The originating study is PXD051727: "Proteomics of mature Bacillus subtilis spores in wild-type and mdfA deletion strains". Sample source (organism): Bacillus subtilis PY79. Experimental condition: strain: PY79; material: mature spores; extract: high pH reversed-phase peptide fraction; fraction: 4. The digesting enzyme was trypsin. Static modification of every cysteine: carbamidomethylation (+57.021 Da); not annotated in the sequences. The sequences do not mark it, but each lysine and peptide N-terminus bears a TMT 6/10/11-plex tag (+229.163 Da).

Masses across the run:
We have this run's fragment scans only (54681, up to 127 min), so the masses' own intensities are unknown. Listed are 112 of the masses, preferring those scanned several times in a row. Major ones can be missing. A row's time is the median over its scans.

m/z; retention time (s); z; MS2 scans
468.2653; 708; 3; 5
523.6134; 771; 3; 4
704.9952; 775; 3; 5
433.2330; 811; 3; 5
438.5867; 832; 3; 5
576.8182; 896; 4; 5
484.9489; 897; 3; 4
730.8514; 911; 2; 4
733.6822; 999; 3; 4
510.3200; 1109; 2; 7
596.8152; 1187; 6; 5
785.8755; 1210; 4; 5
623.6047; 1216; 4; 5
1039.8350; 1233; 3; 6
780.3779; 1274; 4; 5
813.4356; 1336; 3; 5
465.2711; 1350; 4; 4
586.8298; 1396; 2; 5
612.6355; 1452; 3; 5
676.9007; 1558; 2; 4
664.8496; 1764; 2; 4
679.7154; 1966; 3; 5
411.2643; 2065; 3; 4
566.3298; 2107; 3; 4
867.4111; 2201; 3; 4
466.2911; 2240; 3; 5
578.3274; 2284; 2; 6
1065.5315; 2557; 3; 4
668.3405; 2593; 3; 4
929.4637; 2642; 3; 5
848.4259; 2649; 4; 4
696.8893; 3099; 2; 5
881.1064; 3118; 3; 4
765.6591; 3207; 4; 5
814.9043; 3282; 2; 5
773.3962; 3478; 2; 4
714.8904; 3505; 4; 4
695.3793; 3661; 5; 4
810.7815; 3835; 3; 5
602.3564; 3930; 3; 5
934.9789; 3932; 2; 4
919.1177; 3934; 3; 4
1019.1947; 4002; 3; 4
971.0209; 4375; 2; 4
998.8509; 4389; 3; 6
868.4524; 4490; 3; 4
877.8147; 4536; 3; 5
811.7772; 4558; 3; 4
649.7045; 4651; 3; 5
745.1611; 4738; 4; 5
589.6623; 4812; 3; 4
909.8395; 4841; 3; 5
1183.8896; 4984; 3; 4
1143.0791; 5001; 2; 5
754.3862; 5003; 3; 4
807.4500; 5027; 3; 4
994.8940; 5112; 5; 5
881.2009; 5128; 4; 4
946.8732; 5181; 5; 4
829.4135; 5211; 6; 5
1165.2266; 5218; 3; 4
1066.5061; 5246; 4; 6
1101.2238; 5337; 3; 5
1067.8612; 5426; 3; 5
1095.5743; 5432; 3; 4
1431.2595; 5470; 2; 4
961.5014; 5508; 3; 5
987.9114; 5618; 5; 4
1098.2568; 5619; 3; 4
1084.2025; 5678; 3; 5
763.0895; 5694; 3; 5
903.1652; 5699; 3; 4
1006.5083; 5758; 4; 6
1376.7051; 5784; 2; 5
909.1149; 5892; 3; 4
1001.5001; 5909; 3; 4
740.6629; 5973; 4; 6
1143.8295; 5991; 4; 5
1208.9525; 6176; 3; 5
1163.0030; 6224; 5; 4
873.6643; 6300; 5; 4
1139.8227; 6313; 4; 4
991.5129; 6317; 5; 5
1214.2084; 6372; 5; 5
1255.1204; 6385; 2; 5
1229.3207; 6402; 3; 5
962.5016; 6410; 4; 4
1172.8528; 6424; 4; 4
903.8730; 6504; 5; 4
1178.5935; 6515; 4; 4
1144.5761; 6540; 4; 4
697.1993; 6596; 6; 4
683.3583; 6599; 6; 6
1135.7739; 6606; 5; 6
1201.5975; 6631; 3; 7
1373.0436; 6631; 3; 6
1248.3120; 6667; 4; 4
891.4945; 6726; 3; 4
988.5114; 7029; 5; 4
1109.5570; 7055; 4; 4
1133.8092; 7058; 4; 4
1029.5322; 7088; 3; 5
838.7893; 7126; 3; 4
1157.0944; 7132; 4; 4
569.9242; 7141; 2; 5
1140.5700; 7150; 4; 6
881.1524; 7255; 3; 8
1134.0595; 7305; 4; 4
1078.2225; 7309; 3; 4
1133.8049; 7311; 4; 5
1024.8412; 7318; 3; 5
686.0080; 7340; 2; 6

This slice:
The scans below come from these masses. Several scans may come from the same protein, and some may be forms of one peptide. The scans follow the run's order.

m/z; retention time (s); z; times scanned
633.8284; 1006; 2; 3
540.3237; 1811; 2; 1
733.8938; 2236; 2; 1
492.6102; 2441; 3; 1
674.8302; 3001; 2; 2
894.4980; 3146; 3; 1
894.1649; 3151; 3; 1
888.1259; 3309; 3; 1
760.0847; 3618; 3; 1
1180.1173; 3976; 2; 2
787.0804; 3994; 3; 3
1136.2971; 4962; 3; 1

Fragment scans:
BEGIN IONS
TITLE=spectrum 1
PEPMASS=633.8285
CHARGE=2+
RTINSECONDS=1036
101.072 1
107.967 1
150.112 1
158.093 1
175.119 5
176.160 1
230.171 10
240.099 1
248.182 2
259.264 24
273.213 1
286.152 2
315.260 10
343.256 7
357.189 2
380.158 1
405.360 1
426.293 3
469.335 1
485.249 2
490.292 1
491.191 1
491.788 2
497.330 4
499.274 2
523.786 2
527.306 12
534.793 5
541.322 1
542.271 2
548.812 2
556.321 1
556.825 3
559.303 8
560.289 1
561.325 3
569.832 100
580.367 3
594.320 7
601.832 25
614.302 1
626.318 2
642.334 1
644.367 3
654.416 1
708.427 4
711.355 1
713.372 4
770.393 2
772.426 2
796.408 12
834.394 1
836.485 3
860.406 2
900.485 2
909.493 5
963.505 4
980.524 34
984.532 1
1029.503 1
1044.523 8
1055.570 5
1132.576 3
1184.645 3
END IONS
Best candidate: LM[+15.9949]AM[+15.9949]QQQR
Chance of being right: 0.90
Could also be: nothing close
From: Uncharacterized protein (B4122_4013, A0A164WZX7)
Ions assigned: 175.119 y1, 559.303 y4, 343.256 b1, 490.292 b2, 561.325 b3, 158.093 y1-NH3, 286.152 y2-NH3, 542.271 y4-NH3, 642.334 y5-CH4SO, 713.372 y6-CH4SO, 860.406 y7-CH4SO, 426.293 b2-CH4SO, 497.330 b3-CH4SO, 644.367 b4-CH4SO, 772.426 b5-CH4SO, 900.485 b6-CH4SO, 315.260 a1, 601.832 precursor-CH4SO++, 101.072 Imm-Q, 230.171 cleaved tag

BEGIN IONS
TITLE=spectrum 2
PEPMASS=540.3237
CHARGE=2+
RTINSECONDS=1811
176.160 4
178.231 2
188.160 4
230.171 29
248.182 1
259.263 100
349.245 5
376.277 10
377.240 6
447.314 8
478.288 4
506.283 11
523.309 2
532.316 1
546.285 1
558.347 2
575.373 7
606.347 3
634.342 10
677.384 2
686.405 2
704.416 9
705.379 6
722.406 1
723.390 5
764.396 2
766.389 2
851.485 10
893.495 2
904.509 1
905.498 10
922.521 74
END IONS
Best candidate: unassigned

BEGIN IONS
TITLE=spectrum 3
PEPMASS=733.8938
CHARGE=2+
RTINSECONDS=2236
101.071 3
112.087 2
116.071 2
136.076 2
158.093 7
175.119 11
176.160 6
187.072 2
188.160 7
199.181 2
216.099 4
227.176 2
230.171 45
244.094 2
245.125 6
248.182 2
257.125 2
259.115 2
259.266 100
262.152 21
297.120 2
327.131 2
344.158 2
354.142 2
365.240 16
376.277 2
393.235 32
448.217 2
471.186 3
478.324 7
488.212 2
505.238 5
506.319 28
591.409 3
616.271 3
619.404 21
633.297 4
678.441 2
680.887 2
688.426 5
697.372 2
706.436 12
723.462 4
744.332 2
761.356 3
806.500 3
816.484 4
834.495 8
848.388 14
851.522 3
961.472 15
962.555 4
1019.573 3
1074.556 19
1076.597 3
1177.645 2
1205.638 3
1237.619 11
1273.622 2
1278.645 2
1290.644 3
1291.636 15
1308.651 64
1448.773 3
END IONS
Best candidate: YLLSQQGGESR
Chance of being right: 0.99
Could also be: nothing close
From: 3-dehydroquinate dehydratase (yqhS, P54517)
Ions assigned: 175.119 y1, 262.152 y2, 448.217 y4, 505.238 y5, 633.297 y6, 761.356 y7, 848.388 y8, 961.472 y9, 1074.556 y10, 393.235 b1, 506.319 b2, 619.404 b3, 706.436 b4, 834.495 b5, 962.555 b6, 1019.573 b7, 1076.597 b8, 1205.638 b9, 158.093 y1-NH3, 245.125 y2-NH3, 488.212 y5-NH3, 616.271 y6-NH3, 744.332 y7-NH3, 688.426 b4-H2O, 816.484 b5-H2O, 365.240 a1, 478.324 a2, 591.409 a3, 678.441 a4, 806.500 a5, 1177.645 a9, 187.072 int GE, 199.181 int LL-CO, 216.099 int SQ, 227.176 int LL, 244.094 int GGE, 257.125 int QQ, 344.158 int SQQ, 101.071 Imm-Q, 112.087 Imm-R-NH3, 136.076 Imm-Y, 230.171 cleaved tag

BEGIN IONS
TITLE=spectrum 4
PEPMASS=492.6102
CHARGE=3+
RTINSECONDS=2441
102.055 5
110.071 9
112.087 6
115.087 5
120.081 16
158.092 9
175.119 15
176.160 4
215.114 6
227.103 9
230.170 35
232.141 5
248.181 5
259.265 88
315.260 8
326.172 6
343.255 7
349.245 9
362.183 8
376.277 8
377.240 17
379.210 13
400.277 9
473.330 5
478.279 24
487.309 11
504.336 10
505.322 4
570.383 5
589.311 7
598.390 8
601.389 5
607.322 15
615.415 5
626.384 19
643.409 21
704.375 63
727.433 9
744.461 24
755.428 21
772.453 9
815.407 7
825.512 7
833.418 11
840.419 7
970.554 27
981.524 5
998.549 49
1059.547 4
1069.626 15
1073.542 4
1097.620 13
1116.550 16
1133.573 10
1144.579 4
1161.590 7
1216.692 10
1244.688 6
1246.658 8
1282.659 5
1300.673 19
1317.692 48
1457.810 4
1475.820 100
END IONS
Best candidate: LGSREPEVFGR
Chance of being right: 0.99
Could also be: nothing close
From: 3-dehydroquinate dehydratase (yqhS, P54517)
Ions assigned: 175.119 y1, 232.141 y2, 379.210 y3, 478.279 y4, 607.322 y5, 704.375 y6, 833.418 y7, 1133.573 y10, 343.255 b1, 400.277 b2, 487.309 b3, 643.409 b4, 772.453 b5, 998.549 b7, 1097.620 b8, 1244.688 b9, 158.092 y1-NH3, 215.114 y2-NH3, 362.183 y3-NH3, 589.311 y5-H2O, 815.407 y7-H2O, 1116.550 y10-NH3, 626.384 b4-NH3, 755.428 b5-NH3, 981.524 b7-NH3, 315.260 a1, 615.415 a4, 744.461 a5, 970.554 a7, 1069.626 a8, 1216.692 a9, 1475.820 precursor, 227.103 int EP, 326.172 int PEV, 102.055 Imm-E, 112.087 Imm-R-NH3, 120.081 Imm-F, 230.170 cleaved tag

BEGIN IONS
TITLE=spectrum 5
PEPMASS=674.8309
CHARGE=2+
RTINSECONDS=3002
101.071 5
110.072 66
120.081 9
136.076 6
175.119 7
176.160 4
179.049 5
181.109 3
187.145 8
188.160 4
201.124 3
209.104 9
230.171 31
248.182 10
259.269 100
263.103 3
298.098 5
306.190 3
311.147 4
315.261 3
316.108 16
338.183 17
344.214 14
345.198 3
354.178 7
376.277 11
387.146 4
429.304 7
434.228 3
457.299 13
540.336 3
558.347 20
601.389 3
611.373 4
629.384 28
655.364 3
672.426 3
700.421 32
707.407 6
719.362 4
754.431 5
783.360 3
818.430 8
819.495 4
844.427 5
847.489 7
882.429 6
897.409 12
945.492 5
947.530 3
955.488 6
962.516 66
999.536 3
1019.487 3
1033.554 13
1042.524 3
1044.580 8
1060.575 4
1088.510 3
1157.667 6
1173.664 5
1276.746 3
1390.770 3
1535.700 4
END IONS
Best candidate: NLTAAFDAHC
Chance of being right: 0.99
Could also be: nothing close
From: Bacilliredoxin BrxA (brxA, P54170)
Ions assigned: 179.049 y1, 316.108 y2, 387.146 y3, 344.214 b1, 457.299 b2, 558.347 b3, 629.384 b4, 700.421 b5, 847.489 b6, 962.516 b7, 1033.554 b8, 298.098 y2-H2O, 540.336 b3-H2O, 611.373 b4-H2O, 945.492 b7-NH3, 429.304 a2, 601.389 a4, 672.426 a5, 819.495 a6, 181.109 int AH-CO, 209.104 int AH, 263.103 int FD, 110.072 Imm-H, 120.081 Imm-F, 230.171 cleaved tag

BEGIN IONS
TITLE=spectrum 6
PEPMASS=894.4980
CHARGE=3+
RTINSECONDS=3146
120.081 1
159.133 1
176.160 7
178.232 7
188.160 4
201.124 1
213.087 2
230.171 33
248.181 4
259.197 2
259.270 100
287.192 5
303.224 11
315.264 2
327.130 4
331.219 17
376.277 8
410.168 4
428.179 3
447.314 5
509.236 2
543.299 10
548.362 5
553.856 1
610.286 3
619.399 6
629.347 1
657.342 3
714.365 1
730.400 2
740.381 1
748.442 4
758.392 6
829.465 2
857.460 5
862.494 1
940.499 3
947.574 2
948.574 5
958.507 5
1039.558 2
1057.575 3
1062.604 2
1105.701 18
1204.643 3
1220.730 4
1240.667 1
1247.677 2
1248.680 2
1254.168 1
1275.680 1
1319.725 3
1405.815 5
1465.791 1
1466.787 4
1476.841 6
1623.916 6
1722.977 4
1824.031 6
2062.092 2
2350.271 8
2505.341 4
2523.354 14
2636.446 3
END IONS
Best candidate: TPDNTVTVFAGQDKEATAK as its M+1 isotope
Chance of being right: 0.99
Could also be: nothing close
From: Bacilliredoxin BrxA (brxA, P54170)
Ions assigned: 376.277 y1, 447.314 y2, 548.362 y3, 619.399 y4, 748.442 y5, 1105.701 y6, 1220.730 y7, 1405.815 y9, 1476.841 y10, 1623.916 y11, 1722.977 y12, 1824.031 y13, 2350.271 y18, 331.219 b1, 543.299 b3, 657.342 b4, 758.392 b5, 857.460 b6, 958.507 b7, 1057.575 b8, 1204.643 b9, 1275.680 b10, 2062.092 b15, 740.381 b5-H2O, 940.499 b7-H2O, 1039.558 b8-H2O, 303.224 a1, 629.347 a4, 730.400 a5, 829.465 a6, 201.124 int TV, 213.087 int PD, 327.130 int PDN, 428.179 int PDNT, 120.081 Imm-F, 230.171 cleaved tag

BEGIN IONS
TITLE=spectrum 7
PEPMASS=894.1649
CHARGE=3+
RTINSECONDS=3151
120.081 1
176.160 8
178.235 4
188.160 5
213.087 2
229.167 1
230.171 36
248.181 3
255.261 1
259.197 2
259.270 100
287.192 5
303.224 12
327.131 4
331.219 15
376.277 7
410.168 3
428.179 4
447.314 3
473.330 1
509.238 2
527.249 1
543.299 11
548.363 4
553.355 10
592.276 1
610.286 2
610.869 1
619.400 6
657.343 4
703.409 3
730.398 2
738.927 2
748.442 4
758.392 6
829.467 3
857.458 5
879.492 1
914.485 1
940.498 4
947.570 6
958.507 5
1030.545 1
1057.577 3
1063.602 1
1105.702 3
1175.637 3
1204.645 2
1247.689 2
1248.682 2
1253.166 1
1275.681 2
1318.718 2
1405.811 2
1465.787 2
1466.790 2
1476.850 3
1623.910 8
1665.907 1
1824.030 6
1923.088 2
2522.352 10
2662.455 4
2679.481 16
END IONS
Best candidate: TPDNTVTVFAGQDKEATAK
Chance of being right: 0.99
Could also be: nothing close
From: Bacilliredoxin BrxA (brxA, P54170)
Ions assigned: 376.277 y1, 447.314 y2, 548.363 y3, 619.400 y4, 748.442 y5, 1105.702 y6, 553.355 y6++, 610.869 y7++, 1405.811 y9, 703.409 y9++, 1476.850 y10, 738.927 y10++, 1623.910 y11, 1824.030 y13, 1923.088 y14, 1175.637 y18++, 331.219 b1, 543.299 b3, 657.343 b4, 758.392 b5, 857.458 b6, 958.507 b7, 1057.577 b8, 1204.645 b9, 1275.681 b10, 940.498 b7-H2O, 303.224 a1, 730.398 a5, 829.467 a6, 1247.689 a10, 327.131 int PDN, 428.179 int PDNT, 527.249 int PDNTV, 120.081 Imm-F, 230.171 cleaved tag, 1248.682 a10 M+1

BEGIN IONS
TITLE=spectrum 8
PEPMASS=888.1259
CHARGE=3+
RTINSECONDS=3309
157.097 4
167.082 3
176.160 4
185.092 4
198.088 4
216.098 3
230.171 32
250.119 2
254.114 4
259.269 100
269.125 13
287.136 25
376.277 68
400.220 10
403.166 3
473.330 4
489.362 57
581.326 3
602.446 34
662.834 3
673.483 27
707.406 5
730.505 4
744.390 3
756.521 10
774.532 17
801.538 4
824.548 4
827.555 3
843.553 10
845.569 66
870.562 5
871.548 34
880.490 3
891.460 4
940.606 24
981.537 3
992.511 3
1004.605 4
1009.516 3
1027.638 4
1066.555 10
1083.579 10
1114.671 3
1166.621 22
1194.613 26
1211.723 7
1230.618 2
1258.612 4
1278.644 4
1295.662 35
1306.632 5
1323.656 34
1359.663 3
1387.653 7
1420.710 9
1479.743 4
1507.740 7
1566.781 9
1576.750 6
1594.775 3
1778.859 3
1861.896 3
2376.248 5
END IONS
Best candidate: M[+15.9949]REYFTGQEPSSPSM[+15.9949]ALLK
Chance of being right: 0.90
Could also be: nothing close
From: Bacilliredoxin BrxA (brxA, P54170)
Ions assigned: 376.277 y1, 489.362 y2, 602.446 y3, 673.483 y4, 1004.605 y7, 1258.612 b8, 1387.653 b9, 756.521 y5-CH4SO, 843.553 y6-CH4SO, 940.606 y7-CH4SO, 1027.638 y8-CH4SO, 1114.671 y9-CH4SO, 581.326 y9-NH3++, 1211.723 y10-CH4SO, 992.511 y16-NH3++, 1066.555 b7-CH4SO, 1194.613 b8-CH4SO, 1323.656 b9-CH4SO, 1420.710 b10-CH4SO, 1507.740 b11-CH4SO, 1594.775 b12-CH4SO, 1778.859 b14-CH4SO, 1230.618 a8, 1359.663 a9, 269.125 int TGQ-H2O, 287.136 int TGQ, 403.166 int PSM[+15.9949]A, 230.171 cleaved tag

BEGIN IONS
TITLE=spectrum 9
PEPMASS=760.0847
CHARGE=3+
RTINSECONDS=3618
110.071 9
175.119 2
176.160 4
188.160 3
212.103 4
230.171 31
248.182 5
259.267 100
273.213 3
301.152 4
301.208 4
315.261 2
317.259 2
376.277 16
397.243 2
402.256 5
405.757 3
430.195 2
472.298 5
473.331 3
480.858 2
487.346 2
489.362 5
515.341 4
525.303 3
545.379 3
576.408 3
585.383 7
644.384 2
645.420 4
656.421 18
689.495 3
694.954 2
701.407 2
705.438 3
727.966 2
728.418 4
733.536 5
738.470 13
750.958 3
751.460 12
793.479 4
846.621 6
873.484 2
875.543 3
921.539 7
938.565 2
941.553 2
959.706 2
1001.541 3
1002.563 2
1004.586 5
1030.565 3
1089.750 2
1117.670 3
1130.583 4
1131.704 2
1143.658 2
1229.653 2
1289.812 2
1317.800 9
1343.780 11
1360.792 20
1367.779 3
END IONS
Best candidate: LELAHQQVEQLTLQNER
Chance of being right: 0.99
Could also be: nothing close
From: Sensor histidine kinase YdfH (ydfH, P96685)
Ions assigned: 175.119 y1, 873.484 y7, 1001.541 y8, 1130.583 y9, 1229.653 y10, 472.298 b2, 585.383 b3, 656.421 b4, 793.479 b5, 397.243 b5++, 921.539 b6, 525.303 b7++, 315.261 a1, 110.071 Imm-H, 230.171 cleaved tag

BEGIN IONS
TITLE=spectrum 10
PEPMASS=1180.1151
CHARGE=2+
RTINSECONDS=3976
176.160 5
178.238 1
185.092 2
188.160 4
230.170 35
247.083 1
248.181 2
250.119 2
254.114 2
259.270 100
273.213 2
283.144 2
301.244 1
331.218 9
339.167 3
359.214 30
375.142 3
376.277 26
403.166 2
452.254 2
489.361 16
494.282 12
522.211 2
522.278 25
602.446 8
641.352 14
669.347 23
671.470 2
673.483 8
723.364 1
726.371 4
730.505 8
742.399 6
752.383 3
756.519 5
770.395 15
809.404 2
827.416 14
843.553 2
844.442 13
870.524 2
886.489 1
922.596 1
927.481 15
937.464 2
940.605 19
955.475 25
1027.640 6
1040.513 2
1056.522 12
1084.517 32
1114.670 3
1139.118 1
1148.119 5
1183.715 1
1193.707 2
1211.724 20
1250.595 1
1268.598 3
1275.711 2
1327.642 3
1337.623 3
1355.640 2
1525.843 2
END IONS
Against scan 8, the neutral mass is about 303.14 Da lighter. Recurring here: that scan's y1, y2, y3 and y4. Shifted by that mass: scan 8's b8 to 955.475 (b6 here), b9 to 1084.517 (b7 here).
Best candidate: EYFTGQEPSSPSM[+15.9949]ALLK
Chance of being right: 0.99
Could also be: nothing close
From: Bacilliredoxin BrxA (brxA, P54170)
Ions assigned: 376.277 y1, 489.361 y2, 602.446 y3, 673.483 y4, 1275.711 y10, 359.214 b1, 522.278 b2, 669.347 b3, 770.395 b4, 827.416 b5, 955.475 b6, 1084.517 b7, 1268.598 b9, 1355.640 b10, 756.519 y5-CH4SO, 843.553 y6-CH4SO, 940.605 y7-CH4SO, 1027.640 y8-CH4SO, 1114.670 y9-CH4SO, 1211.724 y10-CH4SO, 1525.843 y13-CH4SO, 752.383 b4-H2O, 809.404 b5-H2O, 937.464 b6-H2O, 1250.595 b9-H2O, 1337.623 b10-H2O, 331.218 a1, 494.282 a2, 641.352 a3, 742.399 a4, 927.481 a6, 1056.522 a7, 1327.642 a10, 1148.119 precursor-CH4SO++, 185.092 int PS, 403.166 int PSM[+15.9949]A, 230.170 cleaved tag

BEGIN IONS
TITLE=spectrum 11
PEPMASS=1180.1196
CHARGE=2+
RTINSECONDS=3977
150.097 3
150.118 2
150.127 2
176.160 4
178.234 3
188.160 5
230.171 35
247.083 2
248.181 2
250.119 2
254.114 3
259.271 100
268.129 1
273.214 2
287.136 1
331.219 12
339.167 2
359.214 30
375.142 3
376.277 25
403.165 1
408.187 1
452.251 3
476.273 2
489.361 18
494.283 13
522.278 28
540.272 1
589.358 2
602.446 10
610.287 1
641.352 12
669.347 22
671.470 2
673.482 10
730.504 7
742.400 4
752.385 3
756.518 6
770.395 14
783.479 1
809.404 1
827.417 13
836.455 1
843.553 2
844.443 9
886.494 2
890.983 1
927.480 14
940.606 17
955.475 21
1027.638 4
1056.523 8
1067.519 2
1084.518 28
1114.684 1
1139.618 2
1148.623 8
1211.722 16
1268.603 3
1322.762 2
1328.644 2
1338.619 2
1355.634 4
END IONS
The same precursor as scan 10 and at about the same time. The peaks in common include that scan's b6, b7, b9, b10, y1, y2, y3 and y4.
Best candidate: EYFTGQEPSSPSM[+15.9949]ALLK
Chance of being right: 0.99
Could also be: nothing close
From: Bacilliredoxin BrxA (brxA, P54170)
Ions assigned: 376.277 y1, 489.361 y2, 602.446 y3, 673.482 y4, 359.214 b1, 522.278 b2, 669.347 b3, 770.395 b4, 827.417 b5, 955.475 b6, 1084.518 b7, 1268.603 b9, 1355.634 b10, 756.518 y5-CH4SO, 843.553 y6-CH4SO, 940.606 y7-CH4SO, 1027.638 y8-CH4SO, 1211.722 y10-CH4SO, 752.385 b4-H2O, 809.404 b5-H2O, 1338.619 b10-NH3, 331.219 a1, 494.283 a2, 641.352 a3, 742.400 a4, 927.480 a6, 1056.523 a7, 287.136 int TGQ, 403.165 int PSM[+15.9949]A, 230.171 cleaved tag

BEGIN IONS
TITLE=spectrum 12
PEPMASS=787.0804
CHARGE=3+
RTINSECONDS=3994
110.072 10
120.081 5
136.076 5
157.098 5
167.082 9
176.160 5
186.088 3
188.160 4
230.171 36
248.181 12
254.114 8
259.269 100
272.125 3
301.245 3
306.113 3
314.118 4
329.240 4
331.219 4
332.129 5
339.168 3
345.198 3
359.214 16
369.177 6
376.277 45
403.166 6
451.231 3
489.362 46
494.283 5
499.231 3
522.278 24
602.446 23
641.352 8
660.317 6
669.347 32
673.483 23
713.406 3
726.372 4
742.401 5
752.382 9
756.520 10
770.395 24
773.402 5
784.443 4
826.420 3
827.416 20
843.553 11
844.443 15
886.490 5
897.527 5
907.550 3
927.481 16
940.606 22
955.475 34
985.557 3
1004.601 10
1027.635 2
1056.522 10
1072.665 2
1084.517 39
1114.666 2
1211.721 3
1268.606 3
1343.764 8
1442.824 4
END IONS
The same neutral mass as scan 10, in a different charge state and at about the same time. The peaks in common include scan 10's b5, b6, b7, b9, y1, y2, y3 and y4.
Best candidate: EYFTGQEPSSPSM[+15.9949]ALLK
Chance of being right: 0.99
Could also be: nothing close
From: Bacilliredoxin BrxA (brxA, P54170)
Ions assigned: 376.277 y1, 489.362 y2, 602.446 y3, 673.483 y4, 907.550 y6, 1004.601 y7, 359.214 b1, 522.278 b2, 669.347 b3, 770.395 b4, 827.416 b5, 955.475 b6, 1084.517 b7, 1268.606 b9, 756.520 y5-CH4SO, 843.553 y6-CH4SO, 940.606 y7-CH4SO, 1027.635 y8-CH4SO, 1114.666 y9-CH4SO, 1211.721 y10-CH4SO, 752.382 b4-H2O, 331.219 a1, 494.283 a2, 641.352 a3, 742.401 a4, 927.481 a6, 1056.522 a7, 186.088 int GQ, 254.114 int PSS-H2O, 272.125 int PSS, 306.113 int SM[+15.9949]A, 314.118 int PSM[+15.9949]-H2O, 332.129 int PSM[+15.9949], 369.177 int PSSP, 403.166 int PSM[+15.9949]A, 120.081 Imm-F, 136.076 Imm-Y, 230.171 cleaved tag

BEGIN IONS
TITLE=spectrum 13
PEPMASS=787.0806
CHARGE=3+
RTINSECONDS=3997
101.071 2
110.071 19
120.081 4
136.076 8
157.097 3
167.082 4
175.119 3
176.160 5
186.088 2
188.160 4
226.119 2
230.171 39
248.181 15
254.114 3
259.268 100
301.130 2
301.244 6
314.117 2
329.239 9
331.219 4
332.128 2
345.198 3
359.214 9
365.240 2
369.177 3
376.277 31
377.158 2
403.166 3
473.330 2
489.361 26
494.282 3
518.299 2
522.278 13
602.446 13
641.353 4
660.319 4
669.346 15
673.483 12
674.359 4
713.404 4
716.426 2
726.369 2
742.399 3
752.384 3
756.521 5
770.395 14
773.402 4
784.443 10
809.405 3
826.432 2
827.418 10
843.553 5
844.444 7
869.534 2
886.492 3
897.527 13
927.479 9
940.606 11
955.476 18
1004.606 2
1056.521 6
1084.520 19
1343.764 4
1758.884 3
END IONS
The same precursor as scan 12 and at about the same time. The peaks in common include that scan's b5, b6, b7, y1, y2, y3, y4 and y7.
Best candidate: EYFTGQEPSSPSM[+15.9949]ALLK
Chance of being right: 0.99
Could also be: nothing close
From: Bacilliredoxin BrxA (brxA, P54170)
Ions assigned: 376.277 y1, 489.361 y2, 602.446 y3, 673.483 y4, 1004.606 y7, 359.214 b1, 522.278 b2, 669.346 b3, 770.395 b4, 827.418 b5, 955.476 b6, 1084.520 b7, 756.521 y5-CH4SO, 843.553 y6-CH4SO, 940.606 y7-CH4SO, 752.384 b4-H2O, 809.405 b5-H2O, 331.219 a1, 494.282 a2, 641.353 a3, 742.399 a4, 927.479 a6, 1056.521 a7, 314.117 int PSM[+15.9949]-H2O, 332.128 int PSM[+15.9949], 369.177 int PSSP, 403.166 int PSM[+15.9949]A, 101.071 Imm-Q, 120.081 Imm-F, 136.076 Imm-Y, 230.171 cleaved tag

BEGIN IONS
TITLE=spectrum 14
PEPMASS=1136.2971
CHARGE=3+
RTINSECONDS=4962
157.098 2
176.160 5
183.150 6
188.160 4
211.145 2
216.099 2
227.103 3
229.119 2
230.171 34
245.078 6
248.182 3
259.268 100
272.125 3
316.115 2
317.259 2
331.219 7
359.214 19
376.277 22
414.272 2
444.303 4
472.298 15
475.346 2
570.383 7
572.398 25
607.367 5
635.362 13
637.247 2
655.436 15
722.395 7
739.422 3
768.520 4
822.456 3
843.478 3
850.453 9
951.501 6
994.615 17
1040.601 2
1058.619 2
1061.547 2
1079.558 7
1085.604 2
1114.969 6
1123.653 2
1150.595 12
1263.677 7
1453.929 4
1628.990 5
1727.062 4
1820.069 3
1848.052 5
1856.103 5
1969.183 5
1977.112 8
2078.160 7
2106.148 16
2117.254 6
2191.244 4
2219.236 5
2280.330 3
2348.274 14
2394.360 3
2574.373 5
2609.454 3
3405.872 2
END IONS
Best candidate: unidentified

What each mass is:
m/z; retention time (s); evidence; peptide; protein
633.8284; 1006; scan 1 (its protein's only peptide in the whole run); LM[+15.9949]AM[+15.9949]QQQR; Uncharacterized protein (A0A164WZX7) (rests on one peptide)
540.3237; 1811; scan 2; unknown; -
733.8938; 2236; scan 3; YLLSQQGGESR; yqhS
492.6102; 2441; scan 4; LGSREPEVFGR; yqhS
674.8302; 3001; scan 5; NLTAAFDAHC; brxA
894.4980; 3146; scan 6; TPDNTVTVFAGQDKEATAK as its M+1 isotope; brxA
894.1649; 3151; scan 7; TPDNTVTVFAGQDKEATAK; brxA
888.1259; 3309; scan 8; M[+15.9949]REYFTGQEPSSPSM[+15.9949]ALLK; brxA
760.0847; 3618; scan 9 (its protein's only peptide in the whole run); LELAHQQVEQLTLQNER; ydfH (rests on one peptide)
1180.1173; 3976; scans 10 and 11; EYFTGQEPSSPSM[+15.9949]ALLK; brxA
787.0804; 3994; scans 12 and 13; EYFTGQEPSSPSM[+15.9949]ALLK; brxA
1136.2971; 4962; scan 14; unknown; -

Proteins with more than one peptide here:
- Scans 3 and 4: 2 peptides of 3-dehydroquinate dehydratase (yqhS, P54517). These scans cover residues 15-25 and 138-148 of its 148 residues.
- Scans 5, 6, 7, 8, 10, 11, 12 and 13: 4 peptides of Bacilliredoxin BrxA (brxA, P54170). These scans cover residues 74-111 and 135-144 of its 144 residues.